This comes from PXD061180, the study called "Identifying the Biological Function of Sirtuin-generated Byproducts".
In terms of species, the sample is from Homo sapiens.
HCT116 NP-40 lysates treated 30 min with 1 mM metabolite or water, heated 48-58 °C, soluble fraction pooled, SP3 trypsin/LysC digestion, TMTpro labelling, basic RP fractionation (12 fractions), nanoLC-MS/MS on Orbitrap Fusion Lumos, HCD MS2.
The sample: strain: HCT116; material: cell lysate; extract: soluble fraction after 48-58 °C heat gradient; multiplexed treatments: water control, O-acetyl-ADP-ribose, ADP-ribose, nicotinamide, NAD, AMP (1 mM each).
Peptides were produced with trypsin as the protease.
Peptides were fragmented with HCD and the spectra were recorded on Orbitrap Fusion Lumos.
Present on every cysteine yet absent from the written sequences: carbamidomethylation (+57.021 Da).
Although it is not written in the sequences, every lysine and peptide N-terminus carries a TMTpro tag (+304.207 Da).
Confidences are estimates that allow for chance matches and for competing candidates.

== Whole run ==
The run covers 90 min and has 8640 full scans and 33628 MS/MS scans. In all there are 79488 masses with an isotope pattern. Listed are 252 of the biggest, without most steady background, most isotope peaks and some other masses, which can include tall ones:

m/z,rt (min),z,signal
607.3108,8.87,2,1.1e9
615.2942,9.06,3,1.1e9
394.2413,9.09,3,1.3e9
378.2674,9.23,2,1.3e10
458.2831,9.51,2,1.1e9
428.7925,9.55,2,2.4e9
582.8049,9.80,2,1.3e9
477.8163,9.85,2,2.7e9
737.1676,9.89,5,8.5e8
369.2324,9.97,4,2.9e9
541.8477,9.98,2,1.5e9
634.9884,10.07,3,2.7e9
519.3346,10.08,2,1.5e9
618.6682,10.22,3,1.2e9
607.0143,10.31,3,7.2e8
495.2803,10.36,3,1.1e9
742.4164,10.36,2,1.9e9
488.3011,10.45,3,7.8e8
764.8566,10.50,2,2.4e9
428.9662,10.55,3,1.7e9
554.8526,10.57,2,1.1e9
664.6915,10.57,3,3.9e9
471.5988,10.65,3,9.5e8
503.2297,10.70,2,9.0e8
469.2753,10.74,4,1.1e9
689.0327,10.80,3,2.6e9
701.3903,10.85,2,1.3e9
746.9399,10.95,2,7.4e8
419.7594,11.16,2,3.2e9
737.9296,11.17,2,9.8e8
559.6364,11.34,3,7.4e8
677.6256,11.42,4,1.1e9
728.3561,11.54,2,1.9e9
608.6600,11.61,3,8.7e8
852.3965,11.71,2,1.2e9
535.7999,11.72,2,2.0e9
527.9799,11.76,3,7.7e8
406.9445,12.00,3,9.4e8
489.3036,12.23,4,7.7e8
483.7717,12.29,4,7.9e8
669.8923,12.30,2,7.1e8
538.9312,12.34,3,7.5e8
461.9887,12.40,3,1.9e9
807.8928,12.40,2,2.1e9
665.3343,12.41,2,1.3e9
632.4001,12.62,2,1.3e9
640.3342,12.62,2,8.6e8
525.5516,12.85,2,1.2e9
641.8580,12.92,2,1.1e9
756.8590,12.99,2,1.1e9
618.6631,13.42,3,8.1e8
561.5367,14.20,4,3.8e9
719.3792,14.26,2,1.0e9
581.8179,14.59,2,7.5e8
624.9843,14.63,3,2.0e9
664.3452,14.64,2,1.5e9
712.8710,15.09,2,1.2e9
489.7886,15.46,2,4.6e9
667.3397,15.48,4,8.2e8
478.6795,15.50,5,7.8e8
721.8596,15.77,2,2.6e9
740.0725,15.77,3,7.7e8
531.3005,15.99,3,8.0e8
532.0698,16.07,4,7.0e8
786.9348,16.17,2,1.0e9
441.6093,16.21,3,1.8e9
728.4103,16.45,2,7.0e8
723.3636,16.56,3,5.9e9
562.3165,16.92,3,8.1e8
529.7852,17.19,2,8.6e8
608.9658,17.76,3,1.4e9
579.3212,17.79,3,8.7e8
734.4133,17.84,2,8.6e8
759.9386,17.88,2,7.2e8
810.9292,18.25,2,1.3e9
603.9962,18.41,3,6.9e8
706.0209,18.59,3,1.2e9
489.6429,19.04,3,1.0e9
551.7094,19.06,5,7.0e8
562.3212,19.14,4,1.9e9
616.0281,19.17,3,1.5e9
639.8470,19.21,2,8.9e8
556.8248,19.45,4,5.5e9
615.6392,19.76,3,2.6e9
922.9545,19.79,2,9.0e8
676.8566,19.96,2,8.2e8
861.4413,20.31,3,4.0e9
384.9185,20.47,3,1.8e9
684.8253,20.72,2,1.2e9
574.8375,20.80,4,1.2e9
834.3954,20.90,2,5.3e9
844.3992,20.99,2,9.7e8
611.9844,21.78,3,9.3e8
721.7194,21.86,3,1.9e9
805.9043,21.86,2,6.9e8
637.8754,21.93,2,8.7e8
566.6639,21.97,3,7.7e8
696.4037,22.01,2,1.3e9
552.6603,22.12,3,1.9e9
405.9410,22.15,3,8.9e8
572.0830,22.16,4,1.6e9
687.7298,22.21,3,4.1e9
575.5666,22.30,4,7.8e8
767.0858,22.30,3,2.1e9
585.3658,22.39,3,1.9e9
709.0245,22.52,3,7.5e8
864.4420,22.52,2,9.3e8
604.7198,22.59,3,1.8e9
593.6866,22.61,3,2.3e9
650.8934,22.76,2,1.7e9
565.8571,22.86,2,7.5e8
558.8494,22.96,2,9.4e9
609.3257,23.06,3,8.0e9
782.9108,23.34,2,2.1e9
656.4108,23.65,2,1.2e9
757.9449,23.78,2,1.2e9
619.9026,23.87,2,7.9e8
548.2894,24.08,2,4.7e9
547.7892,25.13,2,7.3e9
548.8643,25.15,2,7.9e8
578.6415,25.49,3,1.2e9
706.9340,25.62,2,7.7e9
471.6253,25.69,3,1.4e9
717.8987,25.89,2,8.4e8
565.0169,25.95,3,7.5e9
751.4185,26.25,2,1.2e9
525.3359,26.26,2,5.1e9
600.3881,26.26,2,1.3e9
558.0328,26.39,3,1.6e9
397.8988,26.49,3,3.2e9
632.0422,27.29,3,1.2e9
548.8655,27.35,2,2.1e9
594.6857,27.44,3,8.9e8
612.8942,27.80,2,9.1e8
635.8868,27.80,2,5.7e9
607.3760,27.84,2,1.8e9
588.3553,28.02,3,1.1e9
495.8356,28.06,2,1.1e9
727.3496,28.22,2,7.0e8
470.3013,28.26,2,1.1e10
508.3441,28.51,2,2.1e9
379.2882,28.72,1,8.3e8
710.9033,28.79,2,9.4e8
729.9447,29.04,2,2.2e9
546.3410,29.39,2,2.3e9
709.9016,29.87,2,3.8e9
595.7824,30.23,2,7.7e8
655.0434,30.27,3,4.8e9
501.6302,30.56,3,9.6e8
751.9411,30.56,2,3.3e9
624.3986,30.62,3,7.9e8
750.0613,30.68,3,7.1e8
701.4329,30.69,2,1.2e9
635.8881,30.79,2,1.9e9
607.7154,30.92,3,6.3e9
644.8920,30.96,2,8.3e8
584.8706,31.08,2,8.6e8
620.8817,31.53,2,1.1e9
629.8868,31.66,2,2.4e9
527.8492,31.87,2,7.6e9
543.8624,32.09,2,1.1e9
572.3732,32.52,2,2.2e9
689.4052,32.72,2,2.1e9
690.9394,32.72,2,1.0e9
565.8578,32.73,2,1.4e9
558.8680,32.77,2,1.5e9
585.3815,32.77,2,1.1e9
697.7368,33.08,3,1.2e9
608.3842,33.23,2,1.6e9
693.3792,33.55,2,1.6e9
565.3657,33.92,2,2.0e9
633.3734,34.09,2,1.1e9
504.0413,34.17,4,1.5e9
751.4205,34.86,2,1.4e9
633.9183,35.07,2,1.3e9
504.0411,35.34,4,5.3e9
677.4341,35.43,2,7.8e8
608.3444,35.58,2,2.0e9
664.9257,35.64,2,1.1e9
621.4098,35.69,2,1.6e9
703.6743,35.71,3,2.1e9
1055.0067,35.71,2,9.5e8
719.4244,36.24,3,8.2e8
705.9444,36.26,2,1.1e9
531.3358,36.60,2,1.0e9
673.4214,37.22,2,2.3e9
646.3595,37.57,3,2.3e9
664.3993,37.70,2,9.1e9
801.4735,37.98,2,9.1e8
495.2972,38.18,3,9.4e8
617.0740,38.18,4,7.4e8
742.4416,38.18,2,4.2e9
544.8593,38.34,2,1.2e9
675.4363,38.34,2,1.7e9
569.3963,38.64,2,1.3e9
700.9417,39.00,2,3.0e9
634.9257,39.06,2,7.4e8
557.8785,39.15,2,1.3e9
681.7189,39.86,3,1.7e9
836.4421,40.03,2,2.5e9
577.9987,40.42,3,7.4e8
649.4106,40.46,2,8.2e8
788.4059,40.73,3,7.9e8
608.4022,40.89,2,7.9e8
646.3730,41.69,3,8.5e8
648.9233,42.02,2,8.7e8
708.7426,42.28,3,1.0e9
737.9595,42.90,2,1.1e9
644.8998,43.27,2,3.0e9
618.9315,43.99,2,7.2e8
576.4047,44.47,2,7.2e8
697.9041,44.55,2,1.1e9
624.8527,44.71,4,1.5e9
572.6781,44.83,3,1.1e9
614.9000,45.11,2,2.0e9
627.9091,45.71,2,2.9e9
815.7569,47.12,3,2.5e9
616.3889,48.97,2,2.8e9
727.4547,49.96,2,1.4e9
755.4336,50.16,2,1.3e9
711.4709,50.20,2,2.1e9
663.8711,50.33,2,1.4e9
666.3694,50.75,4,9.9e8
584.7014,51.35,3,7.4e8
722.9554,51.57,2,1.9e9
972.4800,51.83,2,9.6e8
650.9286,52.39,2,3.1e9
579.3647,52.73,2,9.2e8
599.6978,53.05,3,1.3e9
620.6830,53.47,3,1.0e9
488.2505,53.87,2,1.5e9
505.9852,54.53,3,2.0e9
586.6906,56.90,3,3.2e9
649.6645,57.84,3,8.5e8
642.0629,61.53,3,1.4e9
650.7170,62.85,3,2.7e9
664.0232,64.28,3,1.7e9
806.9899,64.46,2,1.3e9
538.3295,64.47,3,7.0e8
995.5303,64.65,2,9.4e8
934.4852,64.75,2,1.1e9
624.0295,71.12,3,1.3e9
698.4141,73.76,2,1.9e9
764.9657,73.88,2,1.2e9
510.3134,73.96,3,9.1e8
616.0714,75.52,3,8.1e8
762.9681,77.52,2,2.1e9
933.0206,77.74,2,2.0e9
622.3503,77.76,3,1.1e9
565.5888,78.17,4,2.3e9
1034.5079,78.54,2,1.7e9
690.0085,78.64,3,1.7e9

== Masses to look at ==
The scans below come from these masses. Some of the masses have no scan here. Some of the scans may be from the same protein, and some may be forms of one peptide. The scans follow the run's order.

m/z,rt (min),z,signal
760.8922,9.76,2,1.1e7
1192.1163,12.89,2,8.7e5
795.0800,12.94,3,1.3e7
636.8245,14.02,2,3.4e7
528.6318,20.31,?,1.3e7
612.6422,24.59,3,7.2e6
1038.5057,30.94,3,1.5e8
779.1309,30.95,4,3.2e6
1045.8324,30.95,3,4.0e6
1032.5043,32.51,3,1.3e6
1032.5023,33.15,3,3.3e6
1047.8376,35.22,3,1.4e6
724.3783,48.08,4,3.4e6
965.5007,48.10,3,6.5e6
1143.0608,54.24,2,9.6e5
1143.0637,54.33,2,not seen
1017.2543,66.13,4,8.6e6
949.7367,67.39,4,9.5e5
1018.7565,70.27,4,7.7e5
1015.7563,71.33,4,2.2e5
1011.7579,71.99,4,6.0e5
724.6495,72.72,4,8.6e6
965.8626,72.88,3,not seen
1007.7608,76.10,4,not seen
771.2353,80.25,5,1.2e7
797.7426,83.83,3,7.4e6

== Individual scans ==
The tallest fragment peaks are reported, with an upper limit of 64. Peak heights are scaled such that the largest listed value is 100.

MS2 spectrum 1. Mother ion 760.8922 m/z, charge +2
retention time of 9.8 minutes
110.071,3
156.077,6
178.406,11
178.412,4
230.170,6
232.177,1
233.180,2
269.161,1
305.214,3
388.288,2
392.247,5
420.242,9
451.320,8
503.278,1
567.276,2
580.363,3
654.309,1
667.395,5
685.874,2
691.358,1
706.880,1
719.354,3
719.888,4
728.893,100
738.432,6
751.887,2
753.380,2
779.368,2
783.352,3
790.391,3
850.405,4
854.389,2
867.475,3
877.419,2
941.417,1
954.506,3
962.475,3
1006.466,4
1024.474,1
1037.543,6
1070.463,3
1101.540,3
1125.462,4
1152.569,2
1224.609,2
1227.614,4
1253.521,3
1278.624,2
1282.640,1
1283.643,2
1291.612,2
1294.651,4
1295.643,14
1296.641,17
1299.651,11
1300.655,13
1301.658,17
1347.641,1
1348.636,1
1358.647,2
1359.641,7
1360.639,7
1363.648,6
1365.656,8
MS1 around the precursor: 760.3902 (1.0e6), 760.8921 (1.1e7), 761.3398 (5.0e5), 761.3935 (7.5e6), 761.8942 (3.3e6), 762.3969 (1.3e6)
Peptide: DM[Oxidation]SEASEK
Est. probability: 99%
Source protein: A-kinase anchor protein 12 (AKAP12, Q02952)
Fragment ions: 728.893 (parent-CH4SO++) | 420.242 (b1) | 451.320 (y1) | 1037.543 (y7-CH4SO) | 738.432 (y4) | 667.395 (y3) | 392.247 (a1) | 1006.466 (b7-CH4SO) | 954.506 (y6) | 790.391 (b5-CH4SO) | 719.354 (b4-CH4SO) | 867.475 (y5) | 580.363 (y2) | 1070.463 (b7) | 783.352 (b4) | 305.214 (cleaved tag) | 1101.540 (y7) | 751.887 (parent-H2O++) | 877.419 (b6-CH4SO) | 854.389 (b5) | 567.276 (b2) | 941.417 (b6) | 503.278 (b2-CH4SO) | 654.309 (b3)

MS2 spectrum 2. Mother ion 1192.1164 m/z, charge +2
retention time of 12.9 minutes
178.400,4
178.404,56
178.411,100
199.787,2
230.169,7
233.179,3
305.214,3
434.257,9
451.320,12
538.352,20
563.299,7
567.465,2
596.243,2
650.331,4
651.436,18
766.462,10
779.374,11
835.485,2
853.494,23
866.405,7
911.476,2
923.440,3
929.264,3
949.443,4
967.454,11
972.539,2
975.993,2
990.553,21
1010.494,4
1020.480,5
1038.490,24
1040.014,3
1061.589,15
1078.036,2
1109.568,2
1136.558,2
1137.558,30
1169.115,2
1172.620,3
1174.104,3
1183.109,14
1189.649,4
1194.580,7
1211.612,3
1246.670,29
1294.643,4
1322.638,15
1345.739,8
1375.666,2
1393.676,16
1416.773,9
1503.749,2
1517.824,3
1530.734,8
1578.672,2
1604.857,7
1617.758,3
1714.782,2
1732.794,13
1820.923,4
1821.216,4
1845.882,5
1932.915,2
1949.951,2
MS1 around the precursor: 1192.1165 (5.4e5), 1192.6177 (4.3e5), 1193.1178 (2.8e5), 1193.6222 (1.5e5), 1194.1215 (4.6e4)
Peptide: EESESTAVGQAHSDISK
Est. probability: 99%
Source protein: A-kinase anchor protein 12 (AKAP12, Q02952)
Fragment ions: 1137.558 (b8) | 1246.670 (y9) | 1038.490 (b7) | 853.494 (y5) | 990.553 (y6) | 538.352 (y2) | 651.436 (y3) | 1393.676 (b11) | 1322.638 (b10) | 1061.589 (y7) | 1183.109 (parent-H2O++) | 1732.794 (b14) | 451.320 (y1) | 779.374 (b4) | 967.454 (b6) | 766.462 (y4) | 434.257 (b1) | 1416.773 (y11) | 1530.734 (b12) | 1345.739 (y10) | 563.299 (b2) | 866.405 (b5) | 1194.580 (b9) | 1604.857 (y13) | 1020.480 (b7-H2O) | 1845.882 (b15) | 1189.649 (y8) | 949.443 (b6-H2O) | 650.331 (b3) | 1820.923 (y15) | 1010.494 (a7) | 1294.643 (a10) | 305.214 (cleaved tag) | 1617.758 (b13) | 1517.824 (y12) | 1172.620 (y8-NH3) | 923.440 (b15++) | 1109.568 (a8) | 972.539 (y6-H2O) | 1714.782 (b14-H2O) | 1932.915 (b16) | 835.485 (y5-H2O) | 1375.666 (b11-H2O)

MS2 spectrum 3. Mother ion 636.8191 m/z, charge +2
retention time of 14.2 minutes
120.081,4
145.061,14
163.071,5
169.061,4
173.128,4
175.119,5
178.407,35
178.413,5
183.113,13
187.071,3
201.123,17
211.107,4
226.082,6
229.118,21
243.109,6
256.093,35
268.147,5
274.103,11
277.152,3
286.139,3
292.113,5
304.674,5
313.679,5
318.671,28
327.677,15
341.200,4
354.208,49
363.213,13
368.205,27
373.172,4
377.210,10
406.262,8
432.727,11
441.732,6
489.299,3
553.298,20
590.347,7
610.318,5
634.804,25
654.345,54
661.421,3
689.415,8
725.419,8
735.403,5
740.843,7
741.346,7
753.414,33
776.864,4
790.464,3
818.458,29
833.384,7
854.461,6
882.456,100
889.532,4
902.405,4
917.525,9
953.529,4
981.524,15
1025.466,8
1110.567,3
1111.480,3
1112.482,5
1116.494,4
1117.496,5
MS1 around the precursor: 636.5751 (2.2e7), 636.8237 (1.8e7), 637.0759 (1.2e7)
Peptide: TM[Oxidation]TVEVEGS
Est. probability: 99%
Source protein: A-kinase anchor protein 12 (AKAP12, Q02952)
Fragment ions: 882.456 (b5) | 654.345 (b3) | 753.414 (b4) | 818.458 (b5-CH4SO) | 553.298 (b2) | 981.524 (b6) | 145.061 (y2-H2O) | 274.103 (y3-H2O) | 917.525 (b6-CH4SO) | 406.262 (b1) | 689.415 (b4-CH4SO) | 725.419 (a4) | 590.347 (b3-CH4SO) | 854.461 (a5) | 735.403 (b4-H2O) | 163.071 (y2) | 292.113 (y3) | 953.529 (a6) | 373.172 (y4-H2O) | 489.299 (b2-CH4SO) | 1110.567 (b7) | 286.139 (VEG internal)

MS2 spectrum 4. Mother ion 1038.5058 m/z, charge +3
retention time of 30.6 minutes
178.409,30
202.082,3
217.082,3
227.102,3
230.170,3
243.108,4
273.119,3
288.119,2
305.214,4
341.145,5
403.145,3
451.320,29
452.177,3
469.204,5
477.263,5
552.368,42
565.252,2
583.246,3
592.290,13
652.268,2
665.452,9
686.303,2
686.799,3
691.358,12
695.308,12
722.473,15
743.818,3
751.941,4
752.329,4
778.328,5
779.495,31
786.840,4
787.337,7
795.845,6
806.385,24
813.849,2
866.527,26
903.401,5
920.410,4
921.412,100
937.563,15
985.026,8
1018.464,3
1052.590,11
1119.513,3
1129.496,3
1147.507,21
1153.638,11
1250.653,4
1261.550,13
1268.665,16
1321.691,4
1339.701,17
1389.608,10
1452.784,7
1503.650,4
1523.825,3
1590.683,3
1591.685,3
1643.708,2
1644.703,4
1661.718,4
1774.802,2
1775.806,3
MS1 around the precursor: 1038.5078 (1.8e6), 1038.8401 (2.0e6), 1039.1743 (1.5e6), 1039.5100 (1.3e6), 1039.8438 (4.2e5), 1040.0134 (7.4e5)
Peptide: GDDVDDPENQNSALADTDASGGLTK
Est. probability: 99%
Source protein: A-kinase anchor protein 12 (AKAP12, Q02952)
Fragment ions: 921.412 (b6) | 552.368 (y2) | 779.495 (y5) | 451.320 (y1) | 866.527 (y6) | 806.385 (b5) | 1147.507 (b8) | 1339.701 (y11) | 1268.665 (y10) | 722.473 (y4) | 937.563 (y7) | 592.290 (b3) | 1261.550 (b9) | 691.358 (b4) | 1153.638 (y9) | 1052.590 (y8) | 1389.608 (b10) | 665.452 (y3) | 1452.784 (y12) | 903.401 (b6-H2O) | 469.204 (PENQ internal) | 477.263 (b2) | 341.145 (PEN internal) | 1503.650 (b11) | 1661.718 (b13) | 1321.691 (y11-H2O) | 305.214 (cleaved tag) | 243.108 (NQ internal) | 1250.653 (y10-H2O) | 1644.703 (b13-NH3) | 227.102 (PE internal) | 1775.806 (b14 13C) | 583.246 (PENQN internal) | 202.082 (NS internal) | 1591.685 (b12 13C) | 1129.496 (b8-H2O) | 1119.513 (a8) | 1523.825 (y13) | 217.082 (DT internal) | 403.145 (ADTD internal) | 1590.683 (b12) | 273.119 (NSA internal) | 1018.464 (b7) | 288.119 (ADT internal) | 1774.802 (b14) | 1643.708 (b13-H2O)

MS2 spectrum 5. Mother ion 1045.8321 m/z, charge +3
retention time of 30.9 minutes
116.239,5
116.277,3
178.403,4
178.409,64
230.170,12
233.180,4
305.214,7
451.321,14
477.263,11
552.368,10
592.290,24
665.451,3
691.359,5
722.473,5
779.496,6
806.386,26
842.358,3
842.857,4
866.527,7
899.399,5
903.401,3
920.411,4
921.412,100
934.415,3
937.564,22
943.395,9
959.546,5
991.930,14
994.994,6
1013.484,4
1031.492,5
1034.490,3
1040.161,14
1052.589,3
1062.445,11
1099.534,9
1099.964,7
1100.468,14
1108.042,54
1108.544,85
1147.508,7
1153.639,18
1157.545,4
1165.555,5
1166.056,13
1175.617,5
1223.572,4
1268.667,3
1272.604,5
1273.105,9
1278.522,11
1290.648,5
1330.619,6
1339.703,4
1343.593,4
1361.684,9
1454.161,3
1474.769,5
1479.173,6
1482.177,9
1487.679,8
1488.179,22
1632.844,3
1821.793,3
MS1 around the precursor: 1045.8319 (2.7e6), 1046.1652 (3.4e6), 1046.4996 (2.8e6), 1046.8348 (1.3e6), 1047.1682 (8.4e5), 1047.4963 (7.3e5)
Relative to scan 4, the neutral mass is about 21.98 Da heavier. Recurring here: that scan's y2, y3, y4, y5, y6, y7, y8 and y9. Moved by the same mass: that scan's y10 to 1290.648, y11 to 1361.684, y12 to 1474.769.
Peptide: GDDVDDPENQNSALADTDASGGLTK, carrying a sodium ion in place of a proton (+21.982 Da) at an undetermined site
Est. probability: 90%
Source protein: A-kinase anchor protein 12 (AKAP12, Q02952)
Fragment ions: 921.412 (b6) | 1108.544 (y19++ 13C) | 1108.042 (y19++) | 806.386 (b5) | 592.290 (b3) | 937.564 (y7) | 1153.639 (y9) | 451.321 (y1) | 1040.161 (parent-NH3+++) | 1166.056 (y20++ 13C) | 477.263 (b2) | 552.368 (y2) | 1361.684 (y11) | 1099.534 (y19-NH3++) | 1273.105 (y22++ 13C) | 866.527 (y6) | 305.214 (cleaved tag) | 1147.508 (b8) | 779.496 (y5) | 994.994 (y17++) | 691.359 (b4) | 1165.555 (y20++) | 1290.648 (y10) | 1474.769 (y12) | 722.473 (y4) | 1272.604 (y22++) | 1052.589 (y8) | 903.401 (b6-H2O) | 1632.844 (y14) | 665.451 (y3)

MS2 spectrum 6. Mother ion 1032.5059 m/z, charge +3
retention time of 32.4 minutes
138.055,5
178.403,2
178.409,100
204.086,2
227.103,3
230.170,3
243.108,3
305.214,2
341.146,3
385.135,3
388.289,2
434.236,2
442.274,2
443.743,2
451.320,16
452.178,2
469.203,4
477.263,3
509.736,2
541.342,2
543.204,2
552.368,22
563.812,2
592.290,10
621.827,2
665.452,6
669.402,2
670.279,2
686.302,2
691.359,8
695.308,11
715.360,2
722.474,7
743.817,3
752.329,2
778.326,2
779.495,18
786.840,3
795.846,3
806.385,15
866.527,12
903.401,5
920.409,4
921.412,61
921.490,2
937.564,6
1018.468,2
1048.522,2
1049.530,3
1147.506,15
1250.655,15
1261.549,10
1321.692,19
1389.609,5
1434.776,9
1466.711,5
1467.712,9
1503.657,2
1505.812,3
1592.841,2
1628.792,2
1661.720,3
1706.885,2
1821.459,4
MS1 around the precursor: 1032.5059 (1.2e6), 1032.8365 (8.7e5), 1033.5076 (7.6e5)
Peptide: GDDVDDPENQNSALADT[Dehydrated]DASGGLTK
Est. probability: 30%
Not ruled out: GDDVDDPENQNSALAD[Dehydrated]TDASGGLTK [30%]; GDDVDDPENQNSALADTD[Dehydrated]ASGGLTK [30%]
Source protein: A-kinase anchor protein 12 (AKAP12, Q02952)
Fragment ions for the first candidate: 921.412 (b6) | 552.368 (y2) | 1321.692 (y11) | 779.495 (y5) | 451.320 (y1) | 1147.506 (b8) | 806.385 (b5) | 1250.655 (y10) | 866.527 (y6) | 1261.549 (b9) | 592.290 (b3) | 1434.776 (y12) | 691.359 (b4) | 722.474 (y4) | 937.564 (y7) | 665.452 (y3) | 1389.609 (b10) | 903.401 (b6-H2O) | 469.203 (PENQ internal) | 227.103 (PE internal) | 243.108 (NQ internal) | 341.146 (PEN internal) | 385.135 (ADT[Dehydrated]D internal) | 1661.720 (b13) | 1505.812 (y13) | 477.263 (b2) | 305.214 (cleaved tag) | 1018.468 (b7) | 1592.841 (y14) | 1503.657 (b11) | 670.279 (PENQNS internal) | 1706.885 (y15)

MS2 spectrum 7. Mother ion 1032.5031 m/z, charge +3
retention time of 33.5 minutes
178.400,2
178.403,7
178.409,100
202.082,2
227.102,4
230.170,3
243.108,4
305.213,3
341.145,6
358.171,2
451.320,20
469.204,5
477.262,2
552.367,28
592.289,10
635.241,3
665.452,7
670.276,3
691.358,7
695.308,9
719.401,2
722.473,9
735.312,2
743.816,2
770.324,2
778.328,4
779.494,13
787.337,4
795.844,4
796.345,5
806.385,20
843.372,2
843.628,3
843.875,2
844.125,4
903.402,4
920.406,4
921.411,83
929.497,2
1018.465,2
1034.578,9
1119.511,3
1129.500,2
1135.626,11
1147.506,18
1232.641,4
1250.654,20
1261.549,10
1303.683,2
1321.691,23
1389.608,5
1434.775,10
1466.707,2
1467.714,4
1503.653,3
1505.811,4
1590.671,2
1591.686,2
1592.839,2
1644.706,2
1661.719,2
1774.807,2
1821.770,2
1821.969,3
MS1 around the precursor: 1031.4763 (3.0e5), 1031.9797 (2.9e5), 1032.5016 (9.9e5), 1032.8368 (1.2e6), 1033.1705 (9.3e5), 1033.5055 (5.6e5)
Against scan 4, the neutral mass is about 18.01 Da lighter. The peaks in common include that scan's b12, b13, b14, y1, y2, y3, y4 and y5. Shifted by that mass: that scan's y8 to 1034.578, y9 to 1135.626, y10 to 1250.654, y11 to 1321.691, y12 to 1434.775.
Peptide: GDDVDDPENQNSALADTD[Dehydrated]ASGGLTK
Est. probability: 55%
Not ruled out: GDDVDDPENQNSALADTDAS[Dehydrated]GGLTK [30%]
Source protein: A-kinase anchor protein 12 (AKAP12, Q02952)
Fragment ions for the first candidate: 921.411 (b6) | 552.367 (y2) | 1321.691 (y11) | 451.320 (y1) | 806.385 (b5) | 1250.654 (y10) | 1147.506 (b8) | 779.494 (y5) | 1135.626 (y9) | 1434.775 (y12) | 1261.549 (b9) | 592.289 (b3) | 1034.578 (y8) | 722.473 (y4) | 691.358 (b4) | 665.452 (y3) | 341.145 (PEN internal) | 469.204 (PENQ internal) | 1389.608 (b10) | 227.102 (PE internal) | 1505.811 (y13) | 903.402 (b6-H2O) | 243.108 (NQ internal) | 1232.641 (y10-H2O) | 1119.511 (a8) | 670.276 (PENQNS internal) | 305.213 (cleaved tag) | 1503.653 (b11) | 1129.500 (b8-H2O) | 1591.686 (b12 13C) | 1303.683 (y11-H2O) | 1592.839 (y14) | 1018.465 (b7) | 1661.719 (b13) | 477.262 (b2) | 1590.671 (b12) | 1644.706 (b13-NH3) | 202.082 (NS internal) | 1774.807 (b14)

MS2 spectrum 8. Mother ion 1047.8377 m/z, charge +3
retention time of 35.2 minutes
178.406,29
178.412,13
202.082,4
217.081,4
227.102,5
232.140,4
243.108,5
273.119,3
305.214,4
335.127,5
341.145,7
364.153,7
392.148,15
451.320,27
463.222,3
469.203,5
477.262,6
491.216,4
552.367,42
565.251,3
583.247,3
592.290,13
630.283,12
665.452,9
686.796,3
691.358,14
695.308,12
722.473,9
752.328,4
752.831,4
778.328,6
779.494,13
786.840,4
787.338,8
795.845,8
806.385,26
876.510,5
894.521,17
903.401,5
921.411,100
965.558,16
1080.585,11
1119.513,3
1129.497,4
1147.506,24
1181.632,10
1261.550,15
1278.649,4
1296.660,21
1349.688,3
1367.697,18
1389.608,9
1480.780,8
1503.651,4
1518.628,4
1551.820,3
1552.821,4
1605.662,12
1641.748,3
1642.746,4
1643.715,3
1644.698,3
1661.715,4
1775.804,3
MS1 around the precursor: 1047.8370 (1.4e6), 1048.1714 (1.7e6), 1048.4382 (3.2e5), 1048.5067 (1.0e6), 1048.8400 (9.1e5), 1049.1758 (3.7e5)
Against scan 4, this peptide measures about 28.00 Da heavier. Recurring here: that scan's b10, b11, b13, y1, y2, y3, y4 and y5. Shifted by that mass: that scan's y6 to 894.521, y7 to 965.558, y8 to 1080.585, y9 to 1181.632, y10 to 1296.660.
Peptide: GDDVDDPENQNSALADTDAS[Formyl]GGLTK
Est. probability: 90%
Source protein: A-kinase anchor protein 12 (AKAP12, Q02952)
Fragment ions: 921.411 (b6) | 552.367 (y2) | 451.320 (y1) | 806.385 (b5) | 1147.506 (b8) | 1296.660 (y10) | 1367.697 (y11) | 894.521 (y6) | 965.558 (y7) | 1261.550 (b9) | 691.358 (b4) | 779.494 (y5) | 592.290 (b3) | 1080.585 (y8) | 1181.632 (y9) | 1389.608 (b10) | 722.473 (y4) | 665.452 (y3) | 1480.780 (y12) | 341.145 (PEN internal) | 477.262 (b2) | 876.510 (y6-H2O) | 243.108 (NQ internal) | 903.401 (b6-H2O) | 227.102 (PE internal) | 469.203 (PENQ internal) | 1503.651 (b11) | 217.081 (DT internal) | 1278.649 (y10-H2O) | 1129.497 (b8-H2O) | 202.082 (NS internal) | 1552.821 (y13 13C) | 1661.715 (b13) | 305.214 (cleaved tag) | 1349.688 (y11-H2O) | 583.247 (PENQN internal) | 1551.820 (y13) | 1119.513 (a8) | 273.119 (NSA internal) | 1643.715 (b13-H2O) | 1644.698 (b13-NH3)

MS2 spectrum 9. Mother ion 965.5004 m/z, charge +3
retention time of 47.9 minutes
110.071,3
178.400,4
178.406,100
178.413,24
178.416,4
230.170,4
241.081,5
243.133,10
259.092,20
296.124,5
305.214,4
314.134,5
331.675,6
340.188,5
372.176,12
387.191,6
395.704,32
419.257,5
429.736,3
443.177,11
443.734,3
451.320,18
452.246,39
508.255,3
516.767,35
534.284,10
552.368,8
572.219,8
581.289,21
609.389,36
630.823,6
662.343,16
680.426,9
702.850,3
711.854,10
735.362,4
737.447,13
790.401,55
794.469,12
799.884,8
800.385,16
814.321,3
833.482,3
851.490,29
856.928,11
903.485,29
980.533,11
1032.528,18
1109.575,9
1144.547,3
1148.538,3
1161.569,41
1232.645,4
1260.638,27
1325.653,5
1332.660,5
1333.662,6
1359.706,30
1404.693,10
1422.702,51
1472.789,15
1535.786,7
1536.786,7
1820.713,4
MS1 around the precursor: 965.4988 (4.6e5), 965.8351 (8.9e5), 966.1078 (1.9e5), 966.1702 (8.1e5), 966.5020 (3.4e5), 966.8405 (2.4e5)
Peptide: NDQQLEEVVLPSEEEGGGAGTK
Est. probability: 99%
Source protein: A-kinase anchor protein 12 (AKAP12, Q02952)
Fragment ions: 790.401 (b4) | 1422.702 (y12) | 1161.569 (b7) | 609.389 (y3) | 1359.706 (b9) | 851.490 (y7) | 903.485 (b5) | 1260.638 (b8) | 259.092 (EE internal) | 1032.528 (b6) | 451.320 (y1) | 662.343 (b3) | 1472.789 (b10) | 737.447 (y5) | 372.176 (LEE internal) | 794.469 (y6) | 443.177 (PSEE internal) | 980.533 (y8) | 243.133 (LE internal) | 1404.693 (y12-H2O) | 534.284 (b2) | 711.854 (y12++) | 680.426 (y4) | 1109.575 (y9) | 552.368 (y2) | 572.219 (PSEEE internal) | 1536.786 (y13 13C) | 1535.786 (y13) | 241.081 (EE-H2O internal) | 296.124 (PSE-H2O internal) | 1325.653 (y11) | 419.257 (b1) | 314.134 (PSE internal) | 305.214 (cleaved tag) | 1232.645 (a8) | 702.850 (y12-H2O++) | 833.482 (y7-H2O) | 1144.547 (b7-NH3)

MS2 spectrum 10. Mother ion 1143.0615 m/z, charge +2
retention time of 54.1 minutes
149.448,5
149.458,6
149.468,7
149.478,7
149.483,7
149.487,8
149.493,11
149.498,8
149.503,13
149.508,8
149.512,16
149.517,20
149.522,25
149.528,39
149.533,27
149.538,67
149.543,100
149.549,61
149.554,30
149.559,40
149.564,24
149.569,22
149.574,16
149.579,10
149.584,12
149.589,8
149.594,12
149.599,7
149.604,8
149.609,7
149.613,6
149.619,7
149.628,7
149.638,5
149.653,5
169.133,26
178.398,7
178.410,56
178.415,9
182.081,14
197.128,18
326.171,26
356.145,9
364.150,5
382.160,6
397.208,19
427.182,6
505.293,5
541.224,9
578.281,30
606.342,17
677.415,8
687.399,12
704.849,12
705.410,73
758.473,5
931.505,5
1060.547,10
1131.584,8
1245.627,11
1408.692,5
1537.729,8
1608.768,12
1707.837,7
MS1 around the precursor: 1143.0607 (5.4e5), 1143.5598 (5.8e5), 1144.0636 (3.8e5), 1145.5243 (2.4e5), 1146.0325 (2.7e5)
Peptide: AETVPEEANYEAVPVEAY
Est. probability: 99%
Source protein: G-patch domain and KOW motifs-containing protein (GPKOW, Q92917)
Fragment ions: 705.410 (b4) | 578.281 (y5) | 326.171 (VPE internal) | 397.208 (EAVP internal) | 606.342 (b3) | 182.081 (y1) | 687.399 (b4-H2O) | 1608.768 (b12) | 1245.627 (b9) | 1060.547 (b7) | 541.224 (PEEAN internal) | 356.145 (PEE internal) | 1131.584 (b8) | 677.415 (a4) | 1537.729 (b11) | 1707.837 (b13) | 382.160 (y3) | 427.182 (PEEA internal) | 505.293 (b2) | 931.505 (b6) | 364.150 (y3-H2O) | 1408.692 (b10)

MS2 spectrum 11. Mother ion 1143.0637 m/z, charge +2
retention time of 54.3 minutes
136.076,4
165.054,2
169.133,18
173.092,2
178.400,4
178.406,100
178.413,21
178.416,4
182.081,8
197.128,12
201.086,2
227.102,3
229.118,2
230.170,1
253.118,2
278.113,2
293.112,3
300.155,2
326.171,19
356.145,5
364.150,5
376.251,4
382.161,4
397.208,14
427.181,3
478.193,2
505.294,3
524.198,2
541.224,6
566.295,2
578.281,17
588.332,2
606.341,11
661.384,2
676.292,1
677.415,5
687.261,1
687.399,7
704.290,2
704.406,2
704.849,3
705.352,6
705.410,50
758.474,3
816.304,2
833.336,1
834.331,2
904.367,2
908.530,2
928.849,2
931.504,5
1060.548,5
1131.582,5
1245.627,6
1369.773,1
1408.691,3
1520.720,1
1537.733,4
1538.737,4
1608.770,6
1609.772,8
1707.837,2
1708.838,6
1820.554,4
Same precursor as scan 10 and at about the same time. Recurring here: scan 10's b9, b10, b11, b12, b13, y1, y3 and y5.
Peptide: AETVPEEANYEAVPVEAY
Est. probability: 99%
Source protein: G-patch domain and KOW motifs-containing protein (GPKOW, Q92917)
Fragment ions: 705.410 (b4) | 326.171 (VPE internal) | 578.281 (y5) | 397.208 (EAVP internal) | 606.341 (b3) | 1609.772 (b12 13C) | 182.081 (y1) | 687.399 (b4-H2O) | 1245.627 (b9) | 1608.770 (b12) | 541.224 (PEEAN internal) | 1131.582 (b8) | 677.415 (a4) | 1060.548 (b7) | 931.504 (b6) | 364.150 (y3-H2O) | 356.145 (PEE internal) | 1538.737 (b11 13C) | 1537.733 (b11) | 382.161 (y3) | 376.251 (b1) | 136.076 (immonium Y) | 505.294 (b2) | 427.181 (PEEA internal) | 1408.691 (b10) | 300.155 (EAV internal) | 253.118 (y2) | 1707.837 (b13) | 478.193 (EANY internal) | 704.290 (PEEANY internal) | 588.332 (b3-H2O) | 1520.720 (b11-NH3)

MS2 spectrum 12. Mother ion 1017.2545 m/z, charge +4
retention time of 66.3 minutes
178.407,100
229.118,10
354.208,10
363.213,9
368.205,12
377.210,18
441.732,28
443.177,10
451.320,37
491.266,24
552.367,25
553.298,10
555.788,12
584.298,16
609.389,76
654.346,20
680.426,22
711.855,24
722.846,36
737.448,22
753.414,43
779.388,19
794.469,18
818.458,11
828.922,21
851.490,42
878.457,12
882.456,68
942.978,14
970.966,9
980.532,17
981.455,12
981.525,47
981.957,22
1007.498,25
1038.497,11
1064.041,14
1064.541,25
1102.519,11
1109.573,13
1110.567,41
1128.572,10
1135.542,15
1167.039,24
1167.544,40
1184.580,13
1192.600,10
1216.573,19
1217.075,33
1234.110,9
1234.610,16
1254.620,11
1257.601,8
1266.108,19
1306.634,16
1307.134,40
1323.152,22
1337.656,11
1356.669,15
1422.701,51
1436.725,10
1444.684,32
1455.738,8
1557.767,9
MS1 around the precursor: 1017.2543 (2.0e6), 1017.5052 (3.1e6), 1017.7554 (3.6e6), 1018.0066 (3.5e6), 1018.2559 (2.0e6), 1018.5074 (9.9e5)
Peptide: unidentified

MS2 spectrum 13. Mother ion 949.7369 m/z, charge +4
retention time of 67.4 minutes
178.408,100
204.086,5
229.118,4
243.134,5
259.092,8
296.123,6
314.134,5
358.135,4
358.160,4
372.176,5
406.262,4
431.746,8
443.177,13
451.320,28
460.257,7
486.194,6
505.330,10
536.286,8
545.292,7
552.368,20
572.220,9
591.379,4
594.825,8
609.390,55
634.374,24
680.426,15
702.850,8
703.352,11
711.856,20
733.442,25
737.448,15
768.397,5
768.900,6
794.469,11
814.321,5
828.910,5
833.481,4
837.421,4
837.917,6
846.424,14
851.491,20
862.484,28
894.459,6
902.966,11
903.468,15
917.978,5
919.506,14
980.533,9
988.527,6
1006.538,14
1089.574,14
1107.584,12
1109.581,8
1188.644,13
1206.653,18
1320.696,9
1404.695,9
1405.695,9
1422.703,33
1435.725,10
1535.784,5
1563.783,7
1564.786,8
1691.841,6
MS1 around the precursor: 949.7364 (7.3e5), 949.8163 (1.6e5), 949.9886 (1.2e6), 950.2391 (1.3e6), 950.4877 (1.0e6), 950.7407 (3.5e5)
Relative to scan 9, this peptide measures about 901.44 Da heavier. Shared peaks include that scan's y5, y6, y7, y8, y9, y12, y12++ and y13. Shifted by that mass: scan 9's b1 to 1320.696 (b10 here), b2 to 1435.725 (b11 here), b3 to 1563.783 (b12 here), b4 to 1691.841 (b13 here).
Peptide: TVEVEGSTVNDQQLEEVVLPSEEEGGGAGTK
Est. probability: 99%
Source protein: A-kinase anchor protein 12 (AKAP12, Q02952)
Fragment ions: 609.390 (y3) | 1422.703 (y12) | 862.484 (b5) | 451.320 (y1) | 733.442 (b4) | 634.374 (b3) | 851.491 (y7) | 711.856 (y12++) | 552.368 (y2) | 1206.653 (b9) | 737.448 (y5) | 680.426 (y4) | 1006.538 (b7) | 919.506 (b6) | 1089.574 (b8-H2O) | 1188.644 (b9-H2O) | 443.177 (PSEE internal) | 1107.584 (b8) | 703.352 (y12-H2O++ 13C) | 794.469 (y6) | 505.330 (b2) | 1435.725 (b11) | 1405.695 (y12-H2O 13C) | 1404.695 (y12-H2O) | 572.220 (PSEEE internal) | 980.533 (y8) | 1320.696 (b10) | 702.850 (y12-H2O++) | 1564.786 (b12 13C) | 259.092 (EE internal) | 1109.581 (y9) | 1563.783 (b12) | 768.900 (y13++ 13C) | 296.123 (PSE-H2O internal) | 486.194 (NDQQ internal) | 988.527 (b7-H2O) | 1691.841 (b13) | 1535.784 (y13) | 372.176 (LEE internal) | 243.134 (LE internal) | 314.134 (PSE internal) | 768.397 (y13++) | 358.160 (EVE internal) | 406.262 (b1) | 358.135 (NDQ internal) | 591.379 (y3-H2O) | 833.481 (y7-H2O) | 229.118 (VE internal)

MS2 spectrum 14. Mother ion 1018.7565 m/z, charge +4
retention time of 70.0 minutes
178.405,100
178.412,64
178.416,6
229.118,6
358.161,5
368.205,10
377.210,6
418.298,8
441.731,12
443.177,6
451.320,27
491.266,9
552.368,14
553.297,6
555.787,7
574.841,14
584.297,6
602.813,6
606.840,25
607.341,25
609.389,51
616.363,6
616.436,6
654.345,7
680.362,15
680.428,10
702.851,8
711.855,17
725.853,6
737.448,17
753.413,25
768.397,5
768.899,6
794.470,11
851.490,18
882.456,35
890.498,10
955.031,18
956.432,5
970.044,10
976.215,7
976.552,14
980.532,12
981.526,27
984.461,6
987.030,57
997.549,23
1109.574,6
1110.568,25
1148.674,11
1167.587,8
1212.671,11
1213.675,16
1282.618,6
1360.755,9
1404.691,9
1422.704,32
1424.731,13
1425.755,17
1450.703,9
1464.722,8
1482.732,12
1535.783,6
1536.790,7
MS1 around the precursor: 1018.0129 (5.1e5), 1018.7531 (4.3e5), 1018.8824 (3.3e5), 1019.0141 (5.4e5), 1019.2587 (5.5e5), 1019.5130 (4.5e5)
Relative to scan 3, the neutral mass is about 2799.37 Da heavier. The peaks in common include that scan's b2, b3, b4, b5, b6 and b7.
Peptide: TM[Oxidation]TVEVEGS[Formyl]TVNDQQLEEVVLPSEEEGGGAGTK
Est. probability: 85%
Source protein: A-kinase anchor protein 12 (AKAP12, Q02952)
Fragment ions: 609.389 (y3) | 882.456 (b5) | 1422.704 (y12) | 981.526 (b6) | 451.320 (y1) | 1110.568 (b7) | 753.413 (b4) | 851.490 (y7) | 737.448 (y5) | 711.855 (y12++) | 552.368 (y2) | 1482.732 (b11) | 980.532 (y8) | 794.470 (y6) | 680.428 (y4) | 1404.691 (y12-H2O) | 1167.587 (b8) | 702.851 (y12-H2O++) | 1464.722 (b11-H2O) | 654.345 (b3) | 1536.790 (y13 13C) | 229.118 (VE internal) | 768.899 (y13++ 13C) | 1535.783 (y13) | 1109.574 (y9) | 443.177 (PSEE internal) | 1282.618 (b9) | 553.297 (b2) | 768.397 (y13++) | 358.161 (EVE internal)

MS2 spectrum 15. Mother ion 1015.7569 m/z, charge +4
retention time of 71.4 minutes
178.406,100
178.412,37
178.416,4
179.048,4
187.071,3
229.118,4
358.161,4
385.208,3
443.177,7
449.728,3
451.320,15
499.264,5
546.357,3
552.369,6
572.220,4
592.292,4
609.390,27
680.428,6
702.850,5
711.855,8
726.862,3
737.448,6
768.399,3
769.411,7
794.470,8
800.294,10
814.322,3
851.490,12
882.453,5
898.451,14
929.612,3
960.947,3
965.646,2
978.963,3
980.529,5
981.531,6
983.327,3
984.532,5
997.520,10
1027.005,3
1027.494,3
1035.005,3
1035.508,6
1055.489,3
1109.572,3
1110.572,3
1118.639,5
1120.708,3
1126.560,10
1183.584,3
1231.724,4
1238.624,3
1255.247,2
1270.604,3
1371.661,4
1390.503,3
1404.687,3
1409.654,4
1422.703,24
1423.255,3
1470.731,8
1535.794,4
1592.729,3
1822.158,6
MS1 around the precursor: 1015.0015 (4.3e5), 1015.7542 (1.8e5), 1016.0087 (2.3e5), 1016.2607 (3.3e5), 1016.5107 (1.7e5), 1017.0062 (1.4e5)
Compared with scan 13, the neutral mass is about 264.08 Da heavier. Shared peaks include that scan's y6, y7, y8, y9, y12, y12++, y13 and y13++. Moved by the same mass: scan 13's b2 to 769.411 (b4 here), b3 to 898.451 (b5 here), b4 to 997.520 (b6 here), b5 to 1126.560 (b7 here), b6 to 1183.584 (b8 here).
Peptide: TM[Dioxidation]TVEVEGSTVNDQQLEEVVLPSEEEGGGAGTK
Est. probability: 85%
Source protein: A-kinase anchor protein 12 (AKAP12, Q02952)
Fragment ions: 609.390 (y3) | 1422.703 (y12) | 451.320 (y1) | 898.451 (b5) | 851.490 (y7) | 1126.560 (b7) | 997.520 (b6) | 1470.731 (b11) | 711.855 (y12++) | 794.470 (y6) | 769.411 (b4) | 443.177 (PSEE internal) | 737.448 (y5) | 552.369 (y2) | 981.531 (y8 13C) | 680.428 (y4) | 980.529 (y8) | 702.850 (y12-H2O++) | 1535.794 (y13) | 358.161 (EVE internal) | 572.220 (PSEEE internal) | 229.118 (VE internal) | 1371.661 (b10) | 1110.572 (y9 13C) | 1404.687 (y12-H2O) | 1109.572 (y9) | 1183.584 (b8) | 768.399 (y13++) | 187.071 (EG internal) | 1238.624 (y10)

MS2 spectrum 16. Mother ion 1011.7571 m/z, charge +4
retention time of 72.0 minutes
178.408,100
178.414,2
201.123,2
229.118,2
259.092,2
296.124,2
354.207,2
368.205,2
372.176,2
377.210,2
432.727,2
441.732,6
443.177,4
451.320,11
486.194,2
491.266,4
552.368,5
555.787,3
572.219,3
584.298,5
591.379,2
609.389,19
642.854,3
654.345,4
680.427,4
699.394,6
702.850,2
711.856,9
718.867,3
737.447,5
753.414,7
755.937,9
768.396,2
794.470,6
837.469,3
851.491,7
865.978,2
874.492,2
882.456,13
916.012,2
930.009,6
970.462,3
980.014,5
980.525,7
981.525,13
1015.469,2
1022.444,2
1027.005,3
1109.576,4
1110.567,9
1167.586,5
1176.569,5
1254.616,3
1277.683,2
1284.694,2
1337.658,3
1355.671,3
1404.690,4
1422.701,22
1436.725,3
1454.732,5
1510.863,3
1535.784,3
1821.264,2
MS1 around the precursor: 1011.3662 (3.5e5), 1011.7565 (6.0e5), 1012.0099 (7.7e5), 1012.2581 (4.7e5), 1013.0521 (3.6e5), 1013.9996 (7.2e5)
Against scan 14, this peptide measures about 28.00 Da lighter. Recurring here: scan 14's y6, y7, y8, y9, y12, y12++, y13 and y13++. Shifted by that mass: that scan's b9 to 1254.616, b11 to 1454.732.
Peptide: TM[Oxidation]TVEVEGSTVNDQQLEEVVLPSEEEGGGAGTK
Est. probability: 99%
Source protein: A-kinase anchor protein 12 (AKAP12, Q02952)
Fragment ions: 1422.701 (y12) | 609.389 (y3) | 981.525 (b6) | 882.456 (b5) | 451.320 (y1) | 1110.567 (b7) | 711.856 (y12++) | 753.414 (b4) | 851.491 (y7) | 980.525 (y8) | 794.470 (y6) | 737.447 (y5) | 552.368 (y2) | 1454.732 (b11) | 1167.586 (b8) | 680.427 (y4) | 1404.690 (y12-H2O) | 443.177 (PSEE internal) | 654.345 (b3) | 1109.576 (y9) | 1337.658 (b10-H2O) | 1535.784 (y13) | 1355.671 (b10) | 1254.616 (b9) | 1436.725 (b11-H2O) | 572.219 (PSEEE internal) | 702.850 (y12-H2O++) | 768.396 (y13++) | 229.118 (VE internal) | 201.123 (TV internal) | 591.379 (y3-H2O) | 486.194 (NDQQ internal) | 372.176 (LEE internal) | 259.092 (EE internal)

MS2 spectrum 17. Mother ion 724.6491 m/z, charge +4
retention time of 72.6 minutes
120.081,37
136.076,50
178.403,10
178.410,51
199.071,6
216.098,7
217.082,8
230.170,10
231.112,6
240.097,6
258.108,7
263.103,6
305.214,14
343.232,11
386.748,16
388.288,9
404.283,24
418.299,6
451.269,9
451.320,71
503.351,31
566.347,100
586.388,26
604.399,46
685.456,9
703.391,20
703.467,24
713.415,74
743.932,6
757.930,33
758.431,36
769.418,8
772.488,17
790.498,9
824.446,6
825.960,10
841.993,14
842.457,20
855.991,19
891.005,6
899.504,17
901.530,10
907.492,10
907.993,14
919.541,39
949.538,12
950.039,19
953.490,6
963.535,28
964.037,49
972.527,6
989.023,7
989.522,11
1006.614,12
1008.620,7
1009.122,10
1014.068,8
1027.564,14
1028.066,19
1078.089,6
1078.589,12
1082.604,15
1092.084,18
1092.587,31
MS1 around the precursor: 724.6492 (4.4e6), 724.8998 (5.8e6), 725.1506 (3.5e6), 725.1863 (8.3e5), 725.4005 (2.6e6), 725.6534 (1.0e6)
Peptide: VVTVSEYYLRPVSQQEFDK
Est. probability: 99%
Source protein: G-patch domain and KOW motifs-containing protein (GPKOW, Q92917)
Fragment ions: 566.347 (y2) | 713.415 (y3) | 451.320 (y1) | 136.076 (immonium Y) | 964.037 (b14++ 13C) | 604.399 (b3) | 919.541 (b6) | 120.081 (immonium F) | 758.431 (b10++ 13C) | 757.930 (b10++) | 1092.587 (b16++ 13C) | 503.351 (b2) | 963.535 (b14++) | 586.388 (b3-H2O) | 703.467 (b4) | 404.283 (b1) | 842.457 (y4) | 1028.066 (b15++ 13C) | 855.991 (b12++) | 1092.084 (b16++) | 899.504 (b13++) | 772.488 (b5-H2O) | 1082.604 (b7) | 305.214 (cleaved tag) | 1027.564 (b15++) | 907.993 (y12++ 13C) | 989.522 (y13++ 13C) | 901.530 (b6-H2O) | 825.960 (y11++) | 907.492 (y12++) | 685.456 (b4-H2O) | 790.498 (b5) | 217.082 (SE internal) | 769.418 (y10++) | 258.108 (QE internal) | 989.023 (y13++) | 216.098 (SQ internal) | 824.446 (y4-H2O) | 199.071 (SE-H2O internal) | 240.097 (QE-H2O internal) | 953.490 (y5-NH3) | 263.103 (FD internal)

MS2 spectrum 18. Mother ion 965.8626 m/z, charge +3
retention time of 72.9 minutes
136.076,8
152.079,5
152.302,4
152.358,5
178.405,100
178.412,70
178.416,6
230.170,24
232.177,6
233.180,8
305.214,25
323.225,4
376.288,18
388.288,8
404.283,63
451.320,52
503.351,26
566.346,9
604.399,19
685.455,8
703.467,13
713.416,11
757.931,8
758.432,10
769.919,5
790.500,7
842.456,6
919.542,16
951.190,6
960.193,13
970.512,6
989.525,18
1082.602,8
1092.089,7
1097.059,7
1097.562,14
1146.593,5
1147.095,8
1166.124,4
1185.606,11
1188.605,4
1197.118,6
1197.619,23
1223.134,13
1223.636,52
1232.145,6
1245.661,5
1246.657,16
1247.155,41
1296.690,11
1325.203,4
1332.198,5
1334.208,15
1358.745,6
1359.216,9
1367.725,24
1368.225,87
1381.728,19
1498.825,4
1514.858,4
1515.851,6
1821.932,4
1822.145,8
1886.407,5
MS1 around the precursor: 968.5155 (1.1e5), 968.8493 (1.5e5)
Same neutral mass as scan 17, in a different charge state and at about the same time. Recurring here: that scan's b6, b7, b10++, b16++, y1, y2, y3 and y4.
Peptide: VVTVSEYYLRPVSQQEFDK
Est. probability: 99%
Source protein: G-patch domain and KOW motifs-containing protein (GPKOW, Q92917)
Fragment ions: 404.283 (b1) | 451.320 (y1) | 1247.155 (y18++ 13C) | 503.351 (b2) | 305.214 (cleaved tag) | 604.399 (b3) | 1381.728 (y9) | 376.288 (a1) | 1246.657 (y18++) | 919.542 (b6) | 1097.562 (y15++ 13C) | 1223.134 (b18++) | 960.193 (parent-NH3+++) | 703.467 (b4) | 713.416 (y3) | 1185.606 (y7) | 758.432 (b10++ 13C) | 566.346 (y2) | 136.076 (immonium Y) | 1082.602 (b7) | 685.455 (b4-H2O) | 1147.095 (y16++ 13C) | 757.931 (b10++) | 790.500 (b5) | 1092.089 (b16++) | 1097.059 (y15++) | 1197.118 (y17++) | 842.456 (y4) | 970.512 (y5) | 1358.745 (b9) | 1515.851 (b10 13C) | 1245.661 (b8) | 1146.593 (y16++) | 1188.605 (y17-NH3++) | 1514.858 (b10)

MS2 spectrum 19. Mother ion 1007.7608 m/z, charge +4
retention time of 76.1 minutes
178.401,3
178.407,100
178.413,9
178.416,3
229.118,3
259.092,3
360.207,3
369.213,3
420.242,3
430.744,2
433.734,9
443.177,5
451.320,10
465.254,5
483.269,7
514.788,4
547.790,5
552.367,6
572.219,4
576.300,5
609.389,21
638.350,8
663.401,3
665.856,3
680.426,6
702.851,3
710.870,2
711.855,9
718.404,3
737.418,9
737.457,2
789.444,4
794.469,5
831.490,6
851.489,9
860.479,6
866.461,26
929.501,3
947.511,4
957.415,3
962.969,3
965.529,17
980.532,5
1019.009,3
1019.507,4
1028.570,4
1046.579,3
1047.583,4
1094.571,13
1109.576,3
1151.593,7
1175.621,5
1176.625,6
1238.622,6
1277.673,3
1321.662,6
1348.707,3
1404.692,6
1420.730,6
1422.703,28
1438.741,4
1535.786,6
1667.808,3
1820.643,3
Relative to scan 16, this peptide measures about 15.99 Da lighter. Recurring here: that scan's y4, y6, y7, y8, y9, y12, y12++ and y13. Shifted by that mass: that scan's b3 to 638.350, b4 to 737.418, b5 to 866.461, b6 to 965.529, b7 to 1094.571.
Peptide: TMTVEVEGSTVNDQQLEEVVLPSEEEGGGAGTK
Est. probability: 99%
Source protein: A-kinase anchor protein 12 (AKAP12, Q02952)
Fragment ions: 1422.703 (y12) | 866.461 (b5) | 609.389 (y3) | 965.529 (b6) | 1094.571 (b7) | 451.320 (y1) | 851.489 (y7) | 711.855 (y12++) | 737.418 (b4) | 638.350 (b3) | 1151.593 (b8) | 1420.730 (b11-H2O) | 1404.692 (y12-H2O) | 1535.786 (y13) | 1321.662 (b10-H2O) | 1238.622 (b9) | 680.426 (y4) | 552.367 (y2) | 794.469 (y6) | 443.177 (PSEE internal) | 980.532 (y8) | 572.219 (PSEEE internal) | 1438.741 (b11) | 947.511 (b6-H2O) | 259.092 (EE internal) | 1109.576 (y9) | 229.118 (VE internal) | 702.851 (y12-H2O++) | 1667.808 (b13) | 663.401 (y4-NH3)

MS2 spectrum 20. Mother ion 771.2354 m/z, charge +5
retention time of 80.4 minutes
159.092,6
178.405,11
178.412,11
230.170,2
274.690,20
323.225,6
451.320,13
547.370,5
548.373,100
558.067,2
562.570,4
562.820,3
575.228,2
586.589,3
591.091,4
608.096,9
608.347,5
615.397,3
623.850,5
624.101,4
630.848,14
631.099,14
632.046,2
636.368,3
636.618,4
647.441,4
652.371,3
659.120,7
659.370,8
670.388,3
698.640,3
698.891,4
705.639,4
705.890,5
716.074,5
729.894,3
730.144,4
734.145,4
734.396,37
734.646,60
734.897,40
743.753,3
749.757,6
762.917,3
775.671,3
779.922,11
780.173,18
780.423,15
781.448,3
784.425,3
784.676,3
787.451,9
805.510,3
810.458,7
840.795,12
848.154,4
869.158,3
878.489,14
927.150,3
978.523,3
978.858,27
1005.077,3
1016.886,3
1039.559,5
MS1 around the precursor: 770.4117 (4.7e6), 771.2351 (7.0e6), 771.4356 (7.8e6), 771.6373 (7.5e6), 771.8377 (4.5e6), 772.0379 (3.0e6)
Peptide: no reliable match

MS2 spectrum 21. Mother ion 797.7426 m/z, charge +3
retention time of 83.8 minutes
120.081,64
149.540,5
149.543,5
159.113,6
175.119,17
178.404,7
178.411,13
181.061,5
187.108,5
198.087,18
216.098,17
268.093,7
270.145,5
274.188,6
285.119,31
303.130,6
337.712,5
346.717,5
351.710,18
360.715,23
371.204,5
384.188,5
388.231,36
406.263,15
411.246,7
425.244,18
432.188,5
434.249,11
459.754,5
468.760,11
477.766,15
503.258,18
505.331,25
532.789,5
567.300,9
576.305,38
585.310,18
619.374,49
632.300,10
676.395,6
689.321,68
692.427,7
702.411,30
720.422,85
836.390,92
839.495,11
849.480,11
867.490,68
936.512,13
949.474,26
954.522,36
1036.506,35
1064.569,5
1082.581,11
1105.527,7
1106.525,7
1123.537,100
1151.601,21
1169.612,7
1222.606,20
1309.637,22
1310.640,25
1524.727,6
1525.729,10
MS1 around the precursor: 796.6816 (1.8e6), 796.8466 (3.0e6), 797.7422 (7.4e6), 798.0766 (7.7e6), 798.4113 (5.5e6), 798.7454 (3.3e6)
Peptide: TVNTFSQSVSSLFGEDNVR
Est. probability: 99%
Source protein: BRI3-binding protein (BRI3BP, Q8WY22)
Fragment ions: 1123.537 (y10) | 836.390 (y7) | 720.422 (b4) | 689.321 (y6) | 867.490 (b5) | 120.081 (immonium F) | 619.374 (b3) | 954.522 (b6) | 388.231 (y3) | 1036.506 (y9) | 285.119 (SQS-H2O internal) | 702.411 (b4-H2O) | 949.474 (y8) | 1310.640 (y12 13C) | 505.331 (b2) | 1309.637 (y12) | 1151.601 (b8-H2O) | 1222.606 (y11) | 198.087 (NT-H2O internal) | 503.258 (y4) | 216.098 (NT internal) | 175.119 (y1) | 406.263 (b1) | 936.512 (b6-H2O) | 839.495 (a5) | 849.480 (b5-H2O) | 1082.581 (b7) | 632.300 (y5) | 1525.729 (y14 13C) | 692.427 (a4) | 1106.525 (y10-H2O 13C) | 1169.612 (b8) | 1105.527 (y10-H2O) | 303.130 (SQS internal) | 1524.727 (y14) | 159.113 (SV-CO internal) | 274.188 (y2) | 371.204 (y3-NH3) | 1064.569 (b7-H2O) | 187.108 (SV internal)

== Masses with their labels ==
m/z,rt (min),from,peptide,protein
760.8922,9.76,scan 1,DM[Oxidation]SEASEK,AKAP12
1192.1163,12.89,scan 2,EESESTAVGQAHSDISK,AKAP12
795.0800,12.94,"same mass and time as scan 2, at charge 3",EESESTAVGQAHSDISK,AKAP12
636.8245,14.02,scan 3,TM[Oxidation]TVEVEGS,AKAP12
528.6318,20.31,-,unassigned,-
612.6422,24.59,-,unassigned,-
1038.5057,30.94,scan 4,GDDVDDPENQNSALADTDASGGLTK,AKAP12
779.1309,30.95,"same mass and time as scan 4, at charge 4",GDDVDDPENQNSALADTDASGGLTK,AKAP12
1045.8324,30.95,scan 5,"GDDVDDPENQNSALADTDASGGLTK and a sodium ion in place of a proton (+21.982 Da), position not fixed by the fragments",AKAP12
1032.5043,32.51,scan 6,GDDVDDPENQNSALADT[Dehydrated]DASGGLTK (site uncertain),AKAP12
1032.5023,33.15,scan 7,GDDVDDPENQNSALADTD[Dehydrated]ASGGLTK (site uncertain),AKAP12
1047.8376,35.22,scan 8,GDDVDDPENQNSALADTDAS[Formyl]GGLTK,AKAP12
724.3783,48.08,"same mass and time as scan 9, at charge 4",NDQQLEEVVLPSEEEGGGAGTK,AKAP12
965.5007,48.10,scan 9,NDQQLEEVVLPSEEEGGGAGTK,AKAP12
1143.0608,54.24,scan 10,AETVPEEANYEAVPVEAY,GPKOW
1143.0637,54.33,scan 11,AETVPEEANYEAVPVEAY,GPKOW
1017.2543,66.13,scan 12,unassigned,-
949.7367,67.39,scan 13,TVEVEGSTVNDQQLEEVVLPSEEEGGGAGTK,AKAP12
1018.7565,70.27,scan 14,TM[Oxidation]TVEVEGS[Formyl]TVNDQQLEEVVLPSEEEGGGAGTK,AKAP12
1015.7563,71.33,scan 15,TM[Dioxidation]TVEVEGSTVNDQQLEEVVLPSEEEGGGAGTK,AKAP12
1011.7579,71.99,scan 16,TM[Oxidation]TVEVEGSTVNDQQLEEVVLPSEEEGGGAGTK,AKAP12
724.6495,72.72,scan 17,VVTVSEYYLRPVSQQEFDK,GPKOW
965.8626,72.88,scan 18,VVTVSEYYLRPVSQQEFDK,GPKOW
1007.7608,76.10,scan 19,TMTVEVEGSTVNDQQLEEVVLPSEEEGGGAGTK,AKAP12
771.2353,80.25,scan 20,unassigned,-
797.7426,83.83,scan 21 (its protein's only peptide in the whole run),TVNTFSQSVSSLFGEDNVR,BRI3BP (rests on one peptide)

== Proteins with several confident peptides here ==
- Scans 1, 2, 3, 4, 5, 6, 7, 8, 9, 13, 14, 15, 16 and 19: 7 peptides of A-kinase anchor protein 12 (AKAP12, Q02952). These scans cover residues 1616-1673 and 1701-1725 of its 1782 residues.
- Scans 10, 11, 17 and 18: 2 peptides of G-patch domain and KOW motifs-containing protein (GPKOW, Q92917). These scans cover residues 150-167 and 281-299 of its 476 residues.